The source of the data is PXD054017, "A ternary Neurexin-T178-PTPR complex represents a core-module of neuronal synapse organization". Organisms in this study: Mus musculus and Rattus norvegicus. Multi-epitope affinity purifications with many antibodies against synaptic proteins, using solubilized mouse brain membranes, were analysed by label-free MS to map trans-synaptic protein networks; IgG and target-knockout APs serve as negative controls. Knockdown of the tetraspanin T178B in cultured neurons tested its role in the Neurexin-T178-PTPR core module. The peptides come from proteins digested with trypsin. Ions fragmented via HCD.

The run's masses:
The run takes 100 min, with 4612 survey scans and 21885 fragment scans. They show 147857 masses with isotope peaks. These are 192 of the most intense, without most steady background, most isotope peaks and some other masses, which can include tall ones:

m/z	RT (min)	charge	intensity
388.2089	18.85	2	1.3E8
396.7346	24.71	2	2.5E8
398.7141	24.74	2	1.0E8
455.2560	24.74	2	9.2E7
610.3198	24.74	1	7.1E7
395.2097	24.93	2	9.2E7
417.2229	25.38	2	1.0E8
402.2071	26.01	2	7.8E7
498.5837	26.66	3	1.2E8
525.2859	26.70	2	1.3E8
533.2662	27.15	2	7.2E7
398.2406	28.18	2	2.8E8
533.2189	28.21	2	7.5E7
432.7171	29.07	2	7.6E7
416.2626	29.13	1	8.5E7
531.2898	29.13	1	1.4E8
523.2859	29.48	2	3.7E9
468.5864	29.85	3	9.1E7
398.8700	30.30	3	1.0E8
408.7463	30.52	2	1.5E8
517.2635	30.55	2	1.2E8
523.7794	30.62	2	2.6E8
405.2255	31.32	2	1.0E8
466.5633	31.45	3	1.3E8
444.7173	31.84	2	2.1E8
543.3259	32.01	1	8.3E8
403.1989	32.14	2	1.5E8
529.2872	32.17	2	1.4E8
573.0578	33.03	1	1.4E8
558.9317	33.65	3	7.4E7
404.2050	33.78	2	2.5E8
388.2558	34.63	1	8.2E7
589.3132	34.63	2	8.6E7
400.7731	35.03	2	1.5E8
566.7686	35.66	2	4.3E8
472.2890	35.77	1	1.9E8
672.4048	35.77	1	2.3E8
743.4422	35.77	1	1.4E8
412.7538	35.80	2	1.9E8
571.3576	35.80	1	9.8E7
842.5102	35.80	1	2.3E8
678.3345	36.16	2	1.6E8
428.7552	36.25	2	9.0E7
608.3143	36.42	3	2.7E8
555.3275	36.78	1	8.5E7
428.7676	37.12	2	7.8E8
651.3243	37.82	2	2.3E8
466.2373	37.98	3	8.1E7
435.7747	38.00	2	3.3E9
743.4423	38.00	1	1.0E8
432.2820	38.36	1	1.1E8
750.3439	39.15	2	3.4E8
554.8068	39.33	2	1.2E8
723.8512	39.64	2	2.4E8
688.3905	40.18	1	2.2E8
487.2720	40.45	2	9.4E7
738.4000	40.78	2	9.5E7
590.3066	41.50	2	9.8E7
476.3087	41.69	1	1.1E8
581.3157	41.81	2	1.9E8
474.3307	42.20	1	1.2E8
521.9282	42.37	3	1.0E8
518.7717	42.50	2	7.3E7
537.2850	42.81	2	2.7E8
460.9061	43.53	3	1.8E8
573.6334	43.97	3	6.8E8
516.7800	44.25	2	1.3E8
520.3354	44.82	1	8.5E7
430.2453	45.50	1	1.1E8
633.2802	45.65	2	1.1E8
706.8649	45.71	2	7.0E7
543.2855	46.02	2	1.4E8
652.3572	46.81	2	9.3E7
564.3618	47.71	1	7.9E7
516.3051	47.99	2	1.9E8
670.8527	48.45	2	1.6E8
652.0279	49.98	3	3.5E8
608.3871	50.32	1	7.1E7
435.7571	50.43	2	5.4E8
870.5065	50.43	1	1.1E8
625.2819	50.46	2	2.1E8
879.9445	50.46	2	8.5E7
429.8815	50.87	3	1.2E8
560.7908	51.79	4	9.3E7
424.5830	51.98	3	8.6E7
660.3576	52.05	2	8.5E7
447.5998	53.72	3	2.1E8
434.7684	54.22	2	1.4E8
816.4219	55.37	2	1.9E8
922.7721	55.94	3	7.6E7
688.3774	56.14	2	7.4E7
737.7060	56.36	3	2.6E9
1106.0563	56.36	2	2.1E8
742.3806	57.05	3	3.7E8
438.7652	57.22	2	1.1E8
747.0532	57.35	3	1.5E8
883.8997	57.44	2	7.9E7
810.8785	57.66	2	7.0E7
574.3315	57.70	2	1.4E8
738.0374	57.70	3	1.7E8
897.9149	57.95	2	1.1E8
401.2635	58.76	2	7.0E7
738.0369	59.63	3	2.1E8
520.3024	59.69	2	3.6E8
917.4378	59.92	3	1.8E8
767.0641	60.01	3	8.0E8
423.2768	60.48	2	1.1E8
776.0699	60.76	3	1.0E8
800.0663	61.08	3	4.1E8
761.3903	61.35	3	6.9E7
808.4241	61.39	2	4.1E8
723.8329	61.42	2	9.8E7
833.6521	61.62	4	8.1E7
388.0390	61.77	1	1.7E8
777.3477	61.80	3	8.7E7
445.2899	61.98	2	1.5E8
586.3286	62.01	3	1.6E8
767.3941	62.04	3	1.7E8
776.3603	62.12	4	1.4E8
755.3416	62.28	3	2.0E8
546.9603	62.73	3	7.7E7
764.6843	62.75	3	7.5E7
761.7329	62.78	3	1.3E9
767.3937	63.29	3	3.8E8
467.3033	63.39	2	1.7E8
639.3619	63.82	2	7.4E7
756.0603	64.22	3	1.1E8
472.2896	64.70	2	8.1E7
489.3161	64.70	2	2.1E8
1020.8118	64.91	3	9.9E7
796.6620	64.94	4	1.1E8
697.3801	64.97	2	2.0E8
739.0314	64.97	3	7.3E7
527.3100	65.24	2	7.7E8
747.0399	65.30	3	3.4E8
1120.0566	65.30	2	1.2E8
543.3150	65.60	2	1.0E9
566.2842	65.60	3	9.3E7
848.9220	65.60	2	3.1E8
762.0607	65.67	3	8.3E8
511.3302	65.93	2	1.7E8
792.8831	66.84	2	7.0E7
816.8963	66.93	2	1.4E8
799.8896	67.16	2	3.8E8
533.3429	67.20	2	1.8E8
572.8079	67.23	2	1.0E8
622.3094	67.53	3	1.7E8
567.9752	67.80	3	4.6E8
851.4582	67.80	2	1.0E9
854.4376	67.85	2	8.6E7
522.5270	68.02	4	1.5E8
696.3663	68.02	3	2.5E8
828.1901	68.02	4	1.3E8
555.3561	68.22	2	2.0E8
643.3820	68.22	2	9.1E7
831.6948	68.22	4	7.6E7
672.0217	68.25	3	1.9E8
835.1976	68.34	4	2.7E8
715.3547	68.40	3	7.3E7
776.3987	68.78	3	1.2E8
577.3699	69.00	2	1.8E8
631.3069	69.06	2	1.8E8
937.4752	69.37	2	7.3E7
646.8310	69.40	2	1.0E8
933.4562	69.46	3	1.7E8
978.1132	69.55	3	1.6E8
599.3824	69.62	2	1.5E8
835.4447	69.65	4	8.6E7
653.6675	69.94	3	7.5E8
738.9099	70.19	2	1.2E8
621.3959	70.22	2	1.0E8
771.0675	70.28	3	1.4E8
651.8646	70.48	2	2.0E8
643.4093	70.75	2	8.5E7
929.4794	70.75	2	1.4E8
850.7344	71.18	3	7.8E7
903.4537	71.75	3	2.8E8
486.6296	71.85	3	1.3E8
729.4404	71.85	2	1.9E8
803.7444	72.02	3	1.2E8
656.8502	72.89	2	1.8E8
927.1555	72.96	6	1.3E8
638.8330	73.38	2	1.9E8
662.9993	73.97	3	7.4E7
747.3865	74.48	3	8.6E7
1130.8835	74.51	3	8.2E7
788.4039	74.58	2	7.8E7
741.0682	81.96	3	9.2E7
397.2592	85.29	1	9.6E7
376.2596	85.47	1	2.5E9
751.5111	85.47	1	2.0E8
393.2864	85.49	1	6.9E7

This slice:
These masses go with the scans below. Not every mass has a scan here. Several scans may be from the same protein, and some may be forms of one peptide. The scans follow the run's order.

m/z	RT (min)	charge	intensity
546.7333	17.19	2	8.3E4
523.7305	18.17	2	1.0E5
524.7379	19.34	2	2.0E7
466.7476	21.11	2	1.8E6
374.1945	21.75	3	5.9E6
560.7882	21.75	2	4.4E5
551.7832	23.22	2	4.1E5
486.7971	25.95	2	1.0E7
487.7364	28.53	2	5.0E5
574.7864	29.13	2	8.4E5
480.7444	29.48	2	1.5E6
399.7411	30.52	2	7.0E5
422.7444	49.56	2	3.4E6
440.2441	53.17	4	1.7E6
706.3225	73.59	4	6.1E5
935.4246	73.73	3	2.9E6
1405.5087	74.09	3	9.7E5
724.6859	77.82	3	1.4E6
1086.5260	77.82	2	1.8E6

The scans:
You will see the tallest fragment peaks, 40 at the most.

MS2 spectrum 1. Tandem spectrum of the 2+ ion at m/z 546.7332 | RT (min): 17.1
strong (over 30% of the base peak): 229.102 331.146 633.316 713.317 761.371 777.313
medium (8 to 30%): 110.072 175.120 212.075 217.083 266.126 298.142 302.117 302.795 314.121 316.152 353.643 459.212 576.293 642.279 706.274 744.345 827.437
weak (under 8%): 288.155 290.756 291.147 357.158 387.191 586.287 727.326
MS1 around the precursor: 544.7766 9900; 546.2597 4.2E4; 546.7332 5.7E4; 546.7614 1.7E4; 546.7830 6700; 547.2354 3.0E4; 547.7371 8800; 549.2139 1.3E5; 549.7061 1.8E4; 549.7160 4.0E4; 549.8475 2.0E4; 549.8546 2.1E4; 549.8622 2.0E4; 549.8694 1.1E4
Best hit: [Formyl]-STVASC[Carbamidomethyl]M[Oxidation]HR (moderate, 75%) or ST[Formyl]VASC[Carbamidomethyl]M[Oxidation]HR (very low, 5%) or S[Formyl]TVASC[Carbamidomethyl]M[Oxidation]HR (very low, 5%) or none of these (very low, 15%)
The doubt is over which residue is modified.
From: Calcium/calmodulin-dependent protein kinase type II subunit alpha (Camk2a, P11798, Mus musculus)
Peak identities for the leading candidate: {"713.317": "y6-CH4SO", "777.313": "y6", "175.120": "y1", "110.072": "imm(H)", "706.274": "y5", "642.279": "y5-CH4SO", "316.152": "b3", "298.142": "b3-H2O", "217.083": "b2", "353.643": "y5²⁺", "459.212": "y3", "387.191": "b4", "288.155": "a3"}

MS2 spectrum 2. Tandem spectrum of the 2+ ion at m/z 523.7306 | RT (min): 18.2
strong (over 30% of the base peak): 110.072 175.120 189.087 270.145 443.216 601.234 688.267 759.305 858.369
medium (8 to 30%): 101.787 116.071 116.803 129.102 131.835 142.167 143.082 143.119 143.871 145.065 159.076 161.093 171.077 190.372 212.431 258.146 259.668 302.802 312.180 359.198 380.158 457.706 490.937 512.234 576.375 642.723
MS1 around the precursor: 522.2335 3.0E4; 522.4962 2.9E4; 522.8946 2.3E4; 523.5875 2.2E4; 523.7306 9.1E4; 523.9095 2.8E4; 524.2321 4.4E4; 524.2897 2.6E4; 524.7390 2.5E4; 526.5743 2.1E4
Best hit: STVAS[Dehydrated]C[Carbamidomethyl]M[Oxidation]HR (high, 85%) or none of these (very low, 15%)
From: Calcium/calmodulin-dependent protein kinase type II subunit alpha (Camk2a, P11798, Mus musculus)
Peak identities: {"759.305": "y6", "858.369": "y7", "270.145": "b3-H2O", "189.087": "b2", "175.120": "y1", "601.234": "y4-H2O", "688.267": "y5", "110.072": "imm(H)", "161.093": "a2", "312.180": "y2", "171.077": "b2-H2O", "359.198": "b4", "380.158": "y6²⁺"}

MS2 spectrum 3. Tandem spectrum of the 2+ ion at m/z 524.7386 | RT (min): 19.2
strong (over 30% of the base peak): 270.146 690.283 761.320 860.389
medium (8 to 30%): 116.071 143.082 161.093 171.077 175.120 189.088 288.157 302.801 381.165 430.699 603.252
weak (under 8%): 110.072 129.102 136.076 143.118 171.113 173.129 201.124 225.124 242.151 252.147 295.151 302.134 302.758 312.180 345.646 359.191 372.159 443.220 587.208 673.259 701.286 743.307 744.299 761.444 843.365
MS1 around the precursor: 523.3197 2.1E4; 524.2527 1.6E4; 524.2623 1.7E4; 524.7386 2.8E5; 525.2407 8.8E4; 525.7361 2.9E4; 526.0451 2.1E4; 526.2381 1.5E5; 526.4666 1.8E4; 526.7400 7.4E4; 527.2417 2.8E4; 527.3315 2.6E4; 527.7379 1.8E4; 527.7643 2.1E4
Relative to scan 2, the neutral mass is about 2.02 Da heavier. Shared peaks include scan 2's b2, b4, y1 and y2. Shifted by that mass, divided by the ion's charge: that scan's y5 to 690.283, y6 to 761.320, y6²⁺ to 381.165, y7 to 860.389.
Best hit: STVASC[Carbamidomethyl]MHR (very high, 99%)
From: Calcium/calmodulin-dependent protein kinase type II subunit alpha (Camk2a, P11798, Mus musculus)
Peak identities: {"761.320": "y6", "690.283": "y5", "860.389": "y7", "270.146": "b3-H2O", "189.088": "b2", "175.120": "y1", "161.093": "a2", "171.077": "b2-H2O", "603.252": "y4", "381.165": "y6²⁺", "430.699": "y7²⁺", "288.157": "b3", "312.180": "y2", "443.220": "y3", "143.118": "int VA-CO", "173.129": "int TV-CO", "744.299": "y6-NH3", "345.646": "y5²⁺", "110.072": "imm(H)", "201.124": "int TV", "171.113": "int VA", "743.307": "y6-H2O", "673.259": "y5-NH3", "372.159": "y6-H2O²⁺", "295.151": "y2-NH3", "843.365": "y7-NH3", "359.191": "b4"}

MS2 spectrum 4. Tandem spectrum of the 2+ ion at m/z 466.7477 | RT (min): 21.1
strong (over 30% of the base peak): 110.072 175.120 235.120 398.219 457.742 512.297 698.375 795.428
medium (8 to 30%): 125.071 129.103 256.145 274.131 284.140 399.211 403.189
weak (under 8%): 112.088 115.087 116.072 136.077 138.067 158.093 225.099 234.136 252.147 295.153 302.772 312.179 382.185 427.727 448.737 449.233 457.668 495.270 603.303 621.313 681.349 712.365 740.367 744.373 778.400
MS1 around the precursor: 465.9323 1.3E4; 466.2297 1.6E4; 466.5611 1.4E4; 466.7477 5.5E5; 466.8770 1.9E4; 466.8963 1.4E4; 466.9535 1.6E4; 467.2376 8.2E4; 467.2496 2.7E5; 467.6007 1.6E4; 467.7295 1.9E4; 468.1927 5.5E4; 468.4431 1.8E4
Best hit: HPWISHR (very high, 99%)
From: Calcium/calmodulin-dependent protein kinase type II subunit alpha (Camk2a, P11798, Mus musculus)
Peak identities: {"110.072": "imm(H)", "457.742": "precursor-H2O²⁺", "795.428": "y6", "698.375": "y5", "512.297": "y4", "235.120": "b2", "175.120": "y1", "398.219": "y6²⁺", "284.140": "int PW", "399.211": "y3", "403.189": "b3-H2O", "256.145": "int PW-CO", "158.093": "y1-NH3", "740.367": "b6-H2O", "778.400": "y6-NH3", "382.185": "y3-NH3", "681.349": "y5-NH3", "295.153": "y2-NH3", "495.270": "y4-NH3", "603.303": "b5-H2O", "225.099": "int SH", "312.179": "y2", "112.088": "imm(R-NH3)", "621.313": "b5"}

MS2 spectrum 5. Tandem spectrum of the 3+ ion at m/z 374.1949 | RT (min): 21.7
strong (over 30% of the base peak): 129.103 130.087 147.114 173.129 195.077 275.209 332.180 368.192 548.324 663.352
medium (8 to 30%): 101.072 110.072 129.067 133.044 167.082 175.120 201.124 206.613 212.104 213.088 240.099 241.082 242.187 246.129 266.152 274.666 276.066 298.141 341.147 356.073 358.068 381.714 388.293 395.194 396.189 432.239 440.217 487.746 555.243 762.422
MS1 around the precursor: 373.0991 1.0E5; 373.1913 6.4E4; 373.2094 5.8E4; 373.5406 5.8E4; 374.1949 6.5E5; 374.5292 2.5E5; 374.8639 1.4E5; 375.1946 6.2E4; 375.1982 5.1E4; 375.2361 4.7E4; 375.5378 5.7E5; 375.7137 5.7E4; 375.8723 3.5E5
Best hit: QETVDC[Carbamidomethyl]LKK (very high, 99%)
From: Calcium/calmodulin-dependent protein kinase type II subunit alpha (Camk2a, P11798, Mus musculus) (or a close relative)
Peak identities: {"129.103": "y1-H2O", "663.352": "y5", "173.129": "int TV-CO", "147.114": "y1", "548.324": "y4", "332.180": "y5²⁺", "368.192": "precursor-H2O³⁺", "130.087": "y1-NH3", "275.209": "y2", "341.147": "b3-H2O", "555.243": "b5-H2O", "276.066": "int DC[Carbamidomethyl]", "274.666": "y4²⁺", "381.714": "y6²⁺", "241.082": "b2-NH3", "133.044": "imm(C(cam))", "388.293": "y3", "201.124": "int TV", "242.187": "int LK", "440.217": "b4-H2O", "101.072": "a1", "762.422": "y6", "432.239": "y7²⁺", "240.099": "b2-H2O", "266.152": "y4-NH3²⁺"}

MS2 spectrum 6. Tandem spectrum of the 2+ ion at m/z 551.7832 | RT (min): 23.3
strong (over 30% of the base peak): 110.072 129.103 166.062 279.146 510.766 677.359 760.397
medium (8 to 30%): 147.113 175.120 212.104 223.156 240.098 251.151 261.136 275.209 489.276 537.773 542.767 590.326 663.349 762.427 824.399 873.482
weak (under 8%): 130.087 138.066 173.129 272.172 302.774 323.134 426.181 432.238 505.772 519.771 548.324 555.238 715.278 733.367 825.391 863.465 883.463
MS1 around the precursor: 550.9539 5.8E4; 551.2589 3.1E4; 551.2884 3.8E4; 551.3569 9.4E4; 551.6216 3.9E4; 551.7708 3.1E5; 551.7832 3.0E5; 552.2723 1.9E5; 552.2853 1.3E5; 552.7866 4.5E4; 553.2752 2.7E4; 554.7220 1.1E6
Against scan 5, this peptide measures about 18.01 Da lighter. Recurring here: that scan's y1, y2, y4, y5, y6 and y7²⁺.
Best hit: QE[Dehydrated]TVDC[Carbamidomethyl]LKK (high, 85%) or none of these (very low, 15%)
From: Calcium/calmodulin-dependent protein kinase type II subunit alpha (Camk2a, P11798, Mus musculus) (or a close relative)
Peak identities: {"129.103": "y1-H2O", "212.104": "a2", "240.098": "b2", "147.113": "y1", "663.349": "y5", "762.427": "y6", "275.209": "y2", "863.465": "y7", "548.324": "y4", "555.238": "b5", "323.134": "b3-H2O", "130.087": "y1-NH3", "715.278": "b6", "432.238": "y7²⁺"}

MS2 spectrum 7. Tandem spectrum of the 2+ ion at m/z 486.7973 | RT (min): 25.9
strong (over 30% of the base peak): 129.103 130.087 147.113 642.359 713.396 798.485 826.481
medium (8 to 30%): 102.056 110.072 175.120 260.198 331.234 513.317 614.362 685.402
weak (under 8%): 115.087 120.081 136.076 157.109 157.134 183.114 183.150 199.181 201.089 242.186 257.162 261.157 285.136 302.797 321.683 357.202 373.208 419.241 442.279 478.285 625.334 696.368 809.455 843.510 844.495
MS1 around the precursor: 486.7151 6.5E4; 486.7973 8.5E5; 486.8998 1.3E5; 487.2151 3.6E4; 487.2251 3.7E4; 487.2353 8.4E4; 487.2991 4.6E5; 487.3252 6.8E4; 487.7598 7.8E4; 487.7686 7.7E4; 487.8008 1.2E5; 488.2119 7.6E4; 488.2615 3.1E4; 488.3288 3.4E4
Best hit: RITAAEALK (very high, 99%)
From: Calcium/calmodulin-dependent protein kinase type II subunit alpha (Camk2a, P11798, Mus musculus)
Peak identities: {"713.396": "b7", "642.359": "b6", "147.113": "y1", "798.485": "a8", "129.103": "y1-H2O", "130.087": "y1-NH3", "826.481": "b8", "685.402": "a7", "260.198": "y2", "513.317": "b5", "331.234": "y3", "614.362": "a6", "102.056": "imm(E)", "696.368": "b7-NH3", "442.279": "b4", "625.334": "b6-NH3", "478.285": "precursor-NH3²⁺", "242.186": "y2-H2O", "321.683": "b6²⁺", "357.202": "b7²⁺", "201.089": "int AE", "257.162": "b5²⁺", "809.455": "b8-NH3"}

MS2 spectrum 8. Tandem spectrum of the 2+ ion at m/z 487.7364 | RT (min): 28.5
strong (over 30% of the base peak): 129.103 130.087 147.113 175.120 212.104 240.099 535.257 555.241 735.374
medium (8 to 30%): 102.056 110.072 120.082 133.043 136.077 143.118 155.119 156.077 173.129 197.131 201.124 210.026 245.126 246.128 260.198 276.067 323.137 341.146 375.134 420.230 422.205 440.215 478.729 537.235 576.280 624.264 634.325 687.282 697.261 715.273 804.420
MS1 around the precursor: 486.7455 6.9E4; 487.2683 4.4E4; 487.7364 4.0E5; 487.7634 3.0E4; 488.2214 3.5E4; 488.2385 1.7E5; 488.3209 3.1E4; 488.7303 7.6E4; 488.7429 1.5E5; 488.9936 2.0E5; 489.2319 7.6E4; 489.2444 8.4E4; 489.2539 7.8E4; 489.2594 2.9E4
Compared with scan 6, this peptide measures about 128.09 Da lighter. Recurring here: scan 6's b2, b5, b6 and y1. Shifted by that mass: scan 6's y4 to 420.230 (y3 here), y5 to 535.257 (y4 here), y6 to 634.325 (y5 here), y7 to 735.374 (y6 here).
Best hit: QE[Dehydrated]TVDC[Carbamidomethyl]LK (high, 85%) or none of these (very low, 15%)
From: Calcium/calmodulin-dependent protein kinase type II subunit alpha (Camk2a, P11798, Mus musculus) (or a close relative)
Peak identities: {"212.104": "a2", "129.103": "y1-H2O", "240.099": "b2", "147.113": "y1", "535.257": "y4", "130.087": "y1-NH3", "555.241": "b5", "735.374": "y6", "634.325": "y5", "715.273": "b6", "420.230": "y3", "260.198": "y2", "173.129": "int TV-CO", "341.146": "b3", "133.043": "imm(C(cam))", "478.729": "precursor-H2O²⁺", "323.137": "b3-H2O", "276.067": "int DC[Carbamidomethyl]", "201.124": "int TV", "687.282": "a6", "537.235": "b5-H2O", "440.215": "b4", "697.261": "b6-H2O", "375.134": "int VDC[Carbamidomethyl]", "422.205": "b4-H2O"}

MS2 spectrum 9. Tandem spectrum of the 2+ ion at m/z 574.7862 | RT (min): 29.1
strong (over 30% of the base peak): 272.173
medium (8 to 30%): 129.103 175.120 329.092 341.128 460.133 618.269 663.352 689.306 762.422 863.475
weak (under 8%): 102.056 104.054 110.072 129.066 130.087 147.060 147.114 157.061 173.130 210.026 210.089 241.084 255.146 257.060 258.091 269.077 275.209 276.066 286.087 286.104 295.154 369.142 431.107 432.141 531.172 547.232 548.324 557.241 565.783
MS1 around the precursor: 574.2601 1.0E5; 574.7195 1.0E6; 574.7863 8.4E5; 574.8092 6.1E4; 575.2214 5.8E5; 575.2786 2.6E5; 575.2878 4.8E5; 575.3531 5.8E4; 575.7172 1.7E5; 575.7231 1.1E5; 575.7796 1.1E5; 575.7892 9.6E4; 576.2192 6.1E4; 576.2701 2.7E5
Against scan 5, the neutral mass is about 27.99 Da heavier. Recurring here: that scan's y1, y2, y4, y5 and y6.
Best hit: [Formyl]-QETVDC[Carbamidomethyl]LKK (high, 85%) or none of these (very low, 15%)
From: Calcium/calmodulin-dependent protein kinase type II subunit alpha (Camk2a, P11798, Mus musculus) (or a close relative)
Peak identities: {"863.475": "y7", "663.352": "y5", "129.103": "y1-H2O", "762.422": "y6", "147.114": "y1", "157.061": "b1", "102.056": "imm(E)", "548.324": "y4", "369.142": "b3-H2O", "275.209": "y2", "565.783": "precursor-H2O²⁺", "130.087": "y1-NH3", "129.066": "a1", "269.077": "b2-NH3", "286.104": "b2"}

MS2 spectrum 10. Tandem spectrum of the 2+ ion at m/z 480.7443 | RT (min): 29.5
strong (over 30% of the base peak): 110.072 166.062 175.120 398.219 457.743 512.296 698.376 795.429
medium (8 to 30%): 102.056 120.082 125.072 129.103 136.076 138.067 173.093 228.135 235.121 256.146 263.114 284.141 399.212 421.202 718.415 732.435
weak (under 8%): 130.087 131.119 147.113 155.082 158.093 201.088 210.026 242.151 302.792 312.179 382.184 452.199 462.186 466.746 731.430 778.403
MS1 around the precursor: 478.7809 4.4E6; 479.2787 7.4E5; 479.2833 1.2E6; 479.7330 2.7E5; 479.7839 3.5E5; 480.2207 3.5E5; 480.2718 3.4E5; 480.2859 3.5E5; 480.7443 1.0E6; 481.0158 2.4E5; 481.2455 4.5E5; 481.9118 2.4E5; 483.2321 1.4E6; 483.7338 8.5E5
Compared with scan 4, the neutral mass is about 27.99 Da heavier. The peaks in common include that scan's y1, y2, y3, y4, y5, y6 and y6²⁺. Moved by the same mass: that scan's b2 to 263.114.
Best hit: [Formyl]-HPWISHR (high, 90%)
From: Calcium/calmodulin-dependent protein kinase type II subunit alpha (Camk2a, P11798, Mus musculus)
Peak identities: {"110.072": "imm(H)", "795.429": "y6", "166.062": "b1", "698.376": "y5", "512.296": "y4", "175.120": "y1", "398.219": "y6²⁺", "399.212": "y3", "284.141": "int PW", "256.146": "int PW-CO", "235.121": "a2", "138.067": "a1", "421.202": "a3", "263.114": "b2", "312.179": "y2", "778.403": "y6-NH3", "382.184": "y3-NH3", "158.093": "y1-NH3"}

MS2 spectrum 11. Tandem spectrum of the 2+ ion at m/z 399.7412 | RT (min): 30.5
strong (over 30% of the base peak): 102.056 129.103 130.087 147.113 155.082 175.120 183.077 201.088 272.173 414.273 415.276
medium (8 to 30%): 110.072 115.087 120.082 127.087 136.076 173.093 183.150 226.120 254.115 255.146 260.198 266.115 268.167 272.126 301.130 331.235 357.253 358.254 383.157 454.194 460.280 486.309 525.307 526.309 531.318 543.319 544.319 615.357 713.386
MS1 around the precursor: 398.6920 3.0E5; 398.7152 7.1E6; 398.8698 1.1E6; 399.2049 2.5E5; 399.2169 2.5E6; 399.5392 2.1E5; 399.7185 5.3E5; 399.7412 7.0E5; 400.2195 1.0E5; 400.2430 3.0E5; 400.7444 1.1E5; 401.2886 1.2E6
Compared with scan 7, this peptide measures about 174.11 Da lighter. Shared peaks include that scan's y1, y2 and y3. Moved by the same mass: that scan's b4 to 268.167 (b3 here).
Best hit: IT[Dehydrated]AAEALK (high, 85%) or none of these (very low, 15%)
From: Calcium/calmodulin-dependent protein kinase type II subunit alpha (Camk2a, P11798, Mus musculus)
Peak identities: {"147.113": "y1", "130.087": "y1-NH3", "129.103": "y1-H2O", "102.056": "imm(E)", "260.198": "y2", "531.318": "y5", "331.235": "y3", "268.167": "b3", "460.280": "y4"}

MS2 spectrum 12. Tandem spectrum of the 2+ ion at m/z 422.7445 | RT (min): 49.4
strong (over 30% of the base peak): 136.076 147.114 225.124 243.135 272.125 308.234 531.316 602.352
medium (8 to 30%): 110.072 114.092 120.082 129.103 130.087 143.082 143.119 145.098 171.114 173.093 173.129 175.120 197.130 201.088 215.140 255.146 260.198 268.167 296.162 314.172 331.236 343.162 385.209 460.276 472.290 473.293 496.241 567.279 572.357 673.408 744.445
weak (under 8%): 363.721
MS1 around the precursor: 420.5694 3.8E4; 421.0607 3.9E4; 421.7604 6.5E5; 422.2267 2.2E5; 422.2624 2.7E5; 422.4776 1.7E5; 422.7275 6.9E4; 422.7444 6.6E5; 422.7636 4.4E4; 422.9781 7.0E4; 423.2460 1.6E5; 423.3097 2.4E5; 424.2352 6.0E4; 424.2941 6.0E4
Relative to scan 11, the neutral mass is about 46.01 Da heavier. Shared peaks include that scan's y1, y2, y3, y4 and y5. Shifted by that mass: scan 11's b3 to 314.172.
Best hit: [Formyl]-ITAAEALK (moderate, 80%) or IT[Formyl]AAEALK (very low, 5%)
The doubt is over which residue is modified.
From: Calcium/calmodulin-dependent protein kinase type II subunit alpha (Camk2a, P11798, Mus musculus)
Peak identities for the leading candidate: {"531.316": "y5", "602.352": "y6", "225.124": "b2-H2O", "272.125": "int AAE", "147.114": "y1", "243.135": "b2", "129.103": "y1-H2O", "130.087": "y1-NH3", "145.098": "int TA-CO", "260.198": "y2", "460.276": "y4", "343.162": "int AAEA", "331.236": "y3", "296.162": "b3-H2O", "201.088": "int AE", "173.093": "int TA", "215.140": "a2", "385.209": "b4", "314.172": "b3", "496.241": "b5-H2O", "143.082": "int AA", "567.279": "b6-H2O", "114.092": "a1"}

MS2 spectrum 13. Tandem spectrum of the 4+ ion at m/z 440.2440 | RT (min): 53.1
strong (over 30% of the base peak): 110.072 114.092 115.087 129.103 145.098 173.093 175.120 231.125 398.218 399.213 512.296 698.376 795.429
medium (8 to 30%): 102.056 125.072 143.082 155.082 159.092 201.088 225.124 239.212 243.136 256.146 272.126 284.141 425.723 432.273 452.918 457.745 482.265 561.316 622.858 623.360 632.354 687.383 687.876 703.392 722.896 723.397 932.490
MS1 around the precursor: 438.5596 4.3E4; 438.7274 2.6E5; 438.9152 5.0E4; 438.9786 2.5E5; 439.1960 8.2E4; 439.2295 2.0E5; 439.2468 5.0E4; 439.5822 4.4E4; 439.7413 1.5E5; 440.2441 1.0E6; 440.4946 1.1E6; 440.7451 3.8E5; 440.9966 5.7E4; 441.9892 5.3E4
Relative to scan 10, this peptide measures about 797.47 Da heavier. Shared peaks include scan 10's y1, y3, y4, y6 and y6²⁺.
Best hit: [Formyl]-ITAAEALKHPWISHR (moderate, 75%) or IT[Formyl]AAEALKHPWISHR (very low, 15%)
The doubt is over which residue is modified.
From: Calcium/calmodulin-dependent protein kinase type II subunit alpha (Camk2a, P11798, Mus musculus)
Peak identities for the leading candidate: {"795.429": "y6", "512.296": "y4", "398.218": "y6²⁺", "399.213": "y3", "173.093": "int TA", "145.098": "int TA-CO", "114.092": "a1", "175.120": "y1", "698.376": "b7", "115.087": "int AA-CO", "110.072": "imm(H)", "284.141": "int PW", "623.360": "y10²⁺+i", "143.082": "int AA", "201.088": "int AE", "932.490": "y7", "272.126": "int AAE", "622.858": "y10²⁺", "256.146": "int PW-CO", "723.397": "y12²⁺+i", "225.124": "b2-H2O", "687.383": "y11²⁺", "243.136": "b2", "102.056": "imm(E)", "722.896": "y12²⁺", "457.745": "y7-H2O²⁺", "482.265": "b9²⁺", "155.082": "int TA-H2O", "159.092": "imm(W)"}

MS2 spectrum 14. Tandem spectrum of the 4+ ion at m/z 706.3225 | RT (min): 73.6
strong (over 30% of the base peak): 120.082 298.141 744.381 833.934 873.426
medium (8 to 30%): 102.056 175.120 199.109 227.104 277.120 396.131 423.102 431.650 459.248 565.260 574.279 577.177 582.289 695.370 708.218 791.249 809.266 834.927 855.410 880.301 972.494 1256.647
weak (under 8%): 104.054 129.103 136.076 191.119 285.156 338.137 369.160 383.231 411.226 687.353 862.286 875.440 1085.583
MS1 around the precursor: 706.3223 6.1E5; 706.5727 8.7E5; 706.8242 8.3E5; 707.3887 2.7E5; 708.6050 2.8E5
Best hit: M[Oxidation]C[Carbamidomethyl]DPGMTAFEPEALGNLVEGLDFHR (very high, 98%)
From: Calcium/calmodulin-dependent protein kinase type II subunit alpha (Camk2a, P11798, Mus musculus)
Peak identities: {"120.082": "imm(F)", "873.426": "y7", "298.141": "int PEA", "744.381": "y6", "833.934": "y15²⁺", "880.301": "b8", "972.494": "y8", "459.248": "y3", "227.104": "int EP", "1256.647": "y11", "577.177": "b5", "175.120": "y1", "708.218": "b6", "423.102": "b3", "277.120": "int FE", "582.289": "int PEALGN", "791.249": "b7-H2O", "199.109": "int EP-CO", "102.056": "imm(E)", "809.266": "b7", "574.279": "y4", "855.410": "y7-H2O", "1085.583": "y9", "862.286": "b8-H2O", "104.054": "imm(M)", "285.156": "int LGN", "687.353": "y5", "411.226": "int PEAL"}

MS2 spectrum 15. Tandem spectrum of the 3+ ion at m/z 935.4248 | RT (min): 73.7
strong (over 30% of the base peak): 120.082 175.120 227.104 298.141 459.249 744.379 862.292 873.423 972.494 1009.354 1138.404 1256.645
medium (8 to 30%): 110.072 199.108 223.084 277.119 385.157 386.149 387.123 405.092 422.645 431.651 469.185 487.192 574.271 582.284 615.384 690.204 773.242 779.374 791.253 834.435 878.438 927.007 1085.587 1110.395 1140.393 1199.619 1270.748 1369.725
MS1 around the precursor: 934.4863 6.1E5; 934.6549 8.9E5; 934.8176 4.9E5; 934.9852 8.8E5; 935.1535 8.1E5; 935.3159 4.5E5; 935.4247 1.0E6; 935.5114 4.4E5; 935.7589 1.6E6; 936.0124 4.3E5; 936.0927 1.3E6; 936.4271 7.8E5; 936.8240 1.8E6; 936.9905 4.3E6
Against scan 14, this peptide measures about 18.01 Da lighter. The peaks in common include that scan's y1, y3, y4, y6, y7, y8, y9 and y11. Moved by the same mass: that scan's b3 to 405.092, b6 to 690.204, b7 to 791.253, b8 to 862.292.
Best hit: M[Oxidation]C[Carbamidomethyl]D[Dehydrated]PGMTAFEPEALGNLVEGLDFHR (high, 85%) or none of these (very low, 15%)
From: Calcium/calmodulin-dependent protein kinase type II subunit alpha (Camk2a, P11798, Mus musculus)
Peak identities: {"1138.404": "b10", "298.141": "int PEA", "120.082": "imm(F)", "862.292": "b8", "873.423": "y7", "972.494": "y8", "227.104": "int EP", "1256.645": "y11", "744.379": "y6", "459.249": "y3", "175.120": "y1", "1009.354": "b9", "1085.587": "y9", "405.092": "b3", "690.204": "b6", "1369.725": "y12", "574.271": "y4", "199.108": "int EP-CO", "277.119": "int FE", "1199.619": "y10", "110.072": "imm(H)", "791.253": "b7", "773.242": "b7-H2O"}

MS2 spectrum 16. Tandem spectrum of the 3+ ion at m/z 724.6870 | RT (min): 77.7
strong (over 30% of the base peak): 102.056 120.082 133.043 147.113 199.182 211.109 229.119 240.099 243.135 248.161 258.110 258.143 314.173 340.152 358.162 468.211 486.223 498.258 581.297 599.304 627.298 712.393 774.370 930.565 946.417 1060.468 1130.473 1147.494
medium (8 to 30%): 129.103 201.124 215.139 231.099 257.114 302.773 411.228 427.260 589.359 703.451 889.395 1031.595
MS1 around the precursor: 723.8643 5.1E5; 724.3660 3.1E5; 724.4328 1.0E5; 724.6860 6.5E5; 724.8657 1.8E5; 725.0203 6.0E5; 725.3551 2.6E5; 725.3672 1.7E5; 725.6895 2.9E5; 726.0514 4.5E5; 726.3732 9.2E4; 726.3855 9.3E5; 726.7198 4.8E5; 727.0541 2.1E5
Best hit: [Formyl]-VTEQLIEAISNGDFESYTK (high, 90%)
From: Calcium/calmodulin-dependent protein kinase type II subunit alpha (Camk2a, P11798, Mus musculus)
Peak identities: {"599.304": "b5", "1147.494": "y10", "486.223": "b4", "229.119": "b2", "946.417": "y8", "340.152": "b3-H2O", "498.258": "y4", "120.082": "imm(F)", "774.370": "y6", "358.162": "b3", "211.109": "b2-H2O", "468.211": "b4-H2O", "627.298": "y5", "147.113": "y1", "102.056": "imm(E)", "1060.468": "y9", "712.393": "b6", "243.135": "int IE", "314.173": "int IEA", "581.297": "b5-H2O", "1130.473": "y10-NH3", "240.099": "int EQ-H2O", "248.161": "y2", "258.110": "int EQ", "129.103": "y1-H2O", "889.395": "y7", "201.124": "a2", "411.228": "y3", "231.099": "int TE", "215.139": "int IE-CO", "427.260": "int LIEA"}

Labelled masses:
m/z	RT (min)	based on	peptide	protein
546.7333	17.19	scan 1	[Formyl]-STVASC[Carbamidomethyl]M[Oxidation]HR (site uncertain)	Camk2a
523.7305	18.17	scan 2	STVAS[Dehydrated]C[Carbamidomethyl]M[Oxidation]HR	Camk2a
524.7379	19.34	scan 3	STVASC[Carbamidomethyl]MHR	Camk2a
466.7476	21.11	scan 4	HPWISHR	Camk2a
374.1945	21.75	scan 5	QETVDC[Carbamidomethyl]LKK	Camk2a (or a close relative)
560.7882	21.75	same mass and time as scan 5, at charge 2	QETVDC[Carbamidomethyl]LKK	Camk2a (or a close relative)
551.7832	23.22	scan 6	QE[Dehydrated]TVDC[Carbamidomethyl]LKK	Camk2a (or a close relative)
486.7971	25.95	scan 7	RITAAEALK	Camk2a
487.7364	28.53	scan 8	QE[Dehydrated]TVDC[Carbamidomethyl]LK	Camk2a (or a close relative)
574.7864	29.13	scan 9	[Formyl]-QETVDC[Carbamidomethyl]LKK	Camk2a (or a close relative)
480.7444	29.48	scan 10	[Formyl]-HPWISHR	Camk2a
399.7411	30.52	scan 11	IT[Dehydrated]AAEALK	Camk2a
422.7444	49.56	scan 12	[Formyl]-ITAAEALK (site uncertain)	Camk2a
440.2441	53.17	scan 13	[Formyl]-ITAAEALKHPWISHR (site uncertain)	Camk2a
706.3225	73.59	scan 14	M[Oxidation]C[Carbamidomethyl]DPGMTAFEPEALGNLVEGLDFHR	Camk2a
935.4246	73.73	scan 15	M[Oxidation]C[Carbamidomethyl]D[Dehydrated]PGMTAFEPEALGNLVEGLDFHR	Camk2a
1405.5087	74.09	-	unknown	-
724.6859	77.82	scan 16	[Formyl]-VTEQLIEAISNGDFESYTK	Camk2a
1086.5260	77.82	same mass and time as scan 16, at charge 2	[Formyl]-VTEQLIEAISNGDFESYTK	Camk2a

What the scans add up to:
- Scans 1, 2, 3, 4, 5, 6, 7, 8, 9, 10, 11, 12, 13, 14, 15 and 16: 9 peptides of Calcium/calmodulin-dependent protein kinase type II subunit alpha (Camk2a, P11798, Mus musculus). These scans cover residues 259-292 and 353-396 of its 478 residues. 2 of the peptides could also come from a close relative.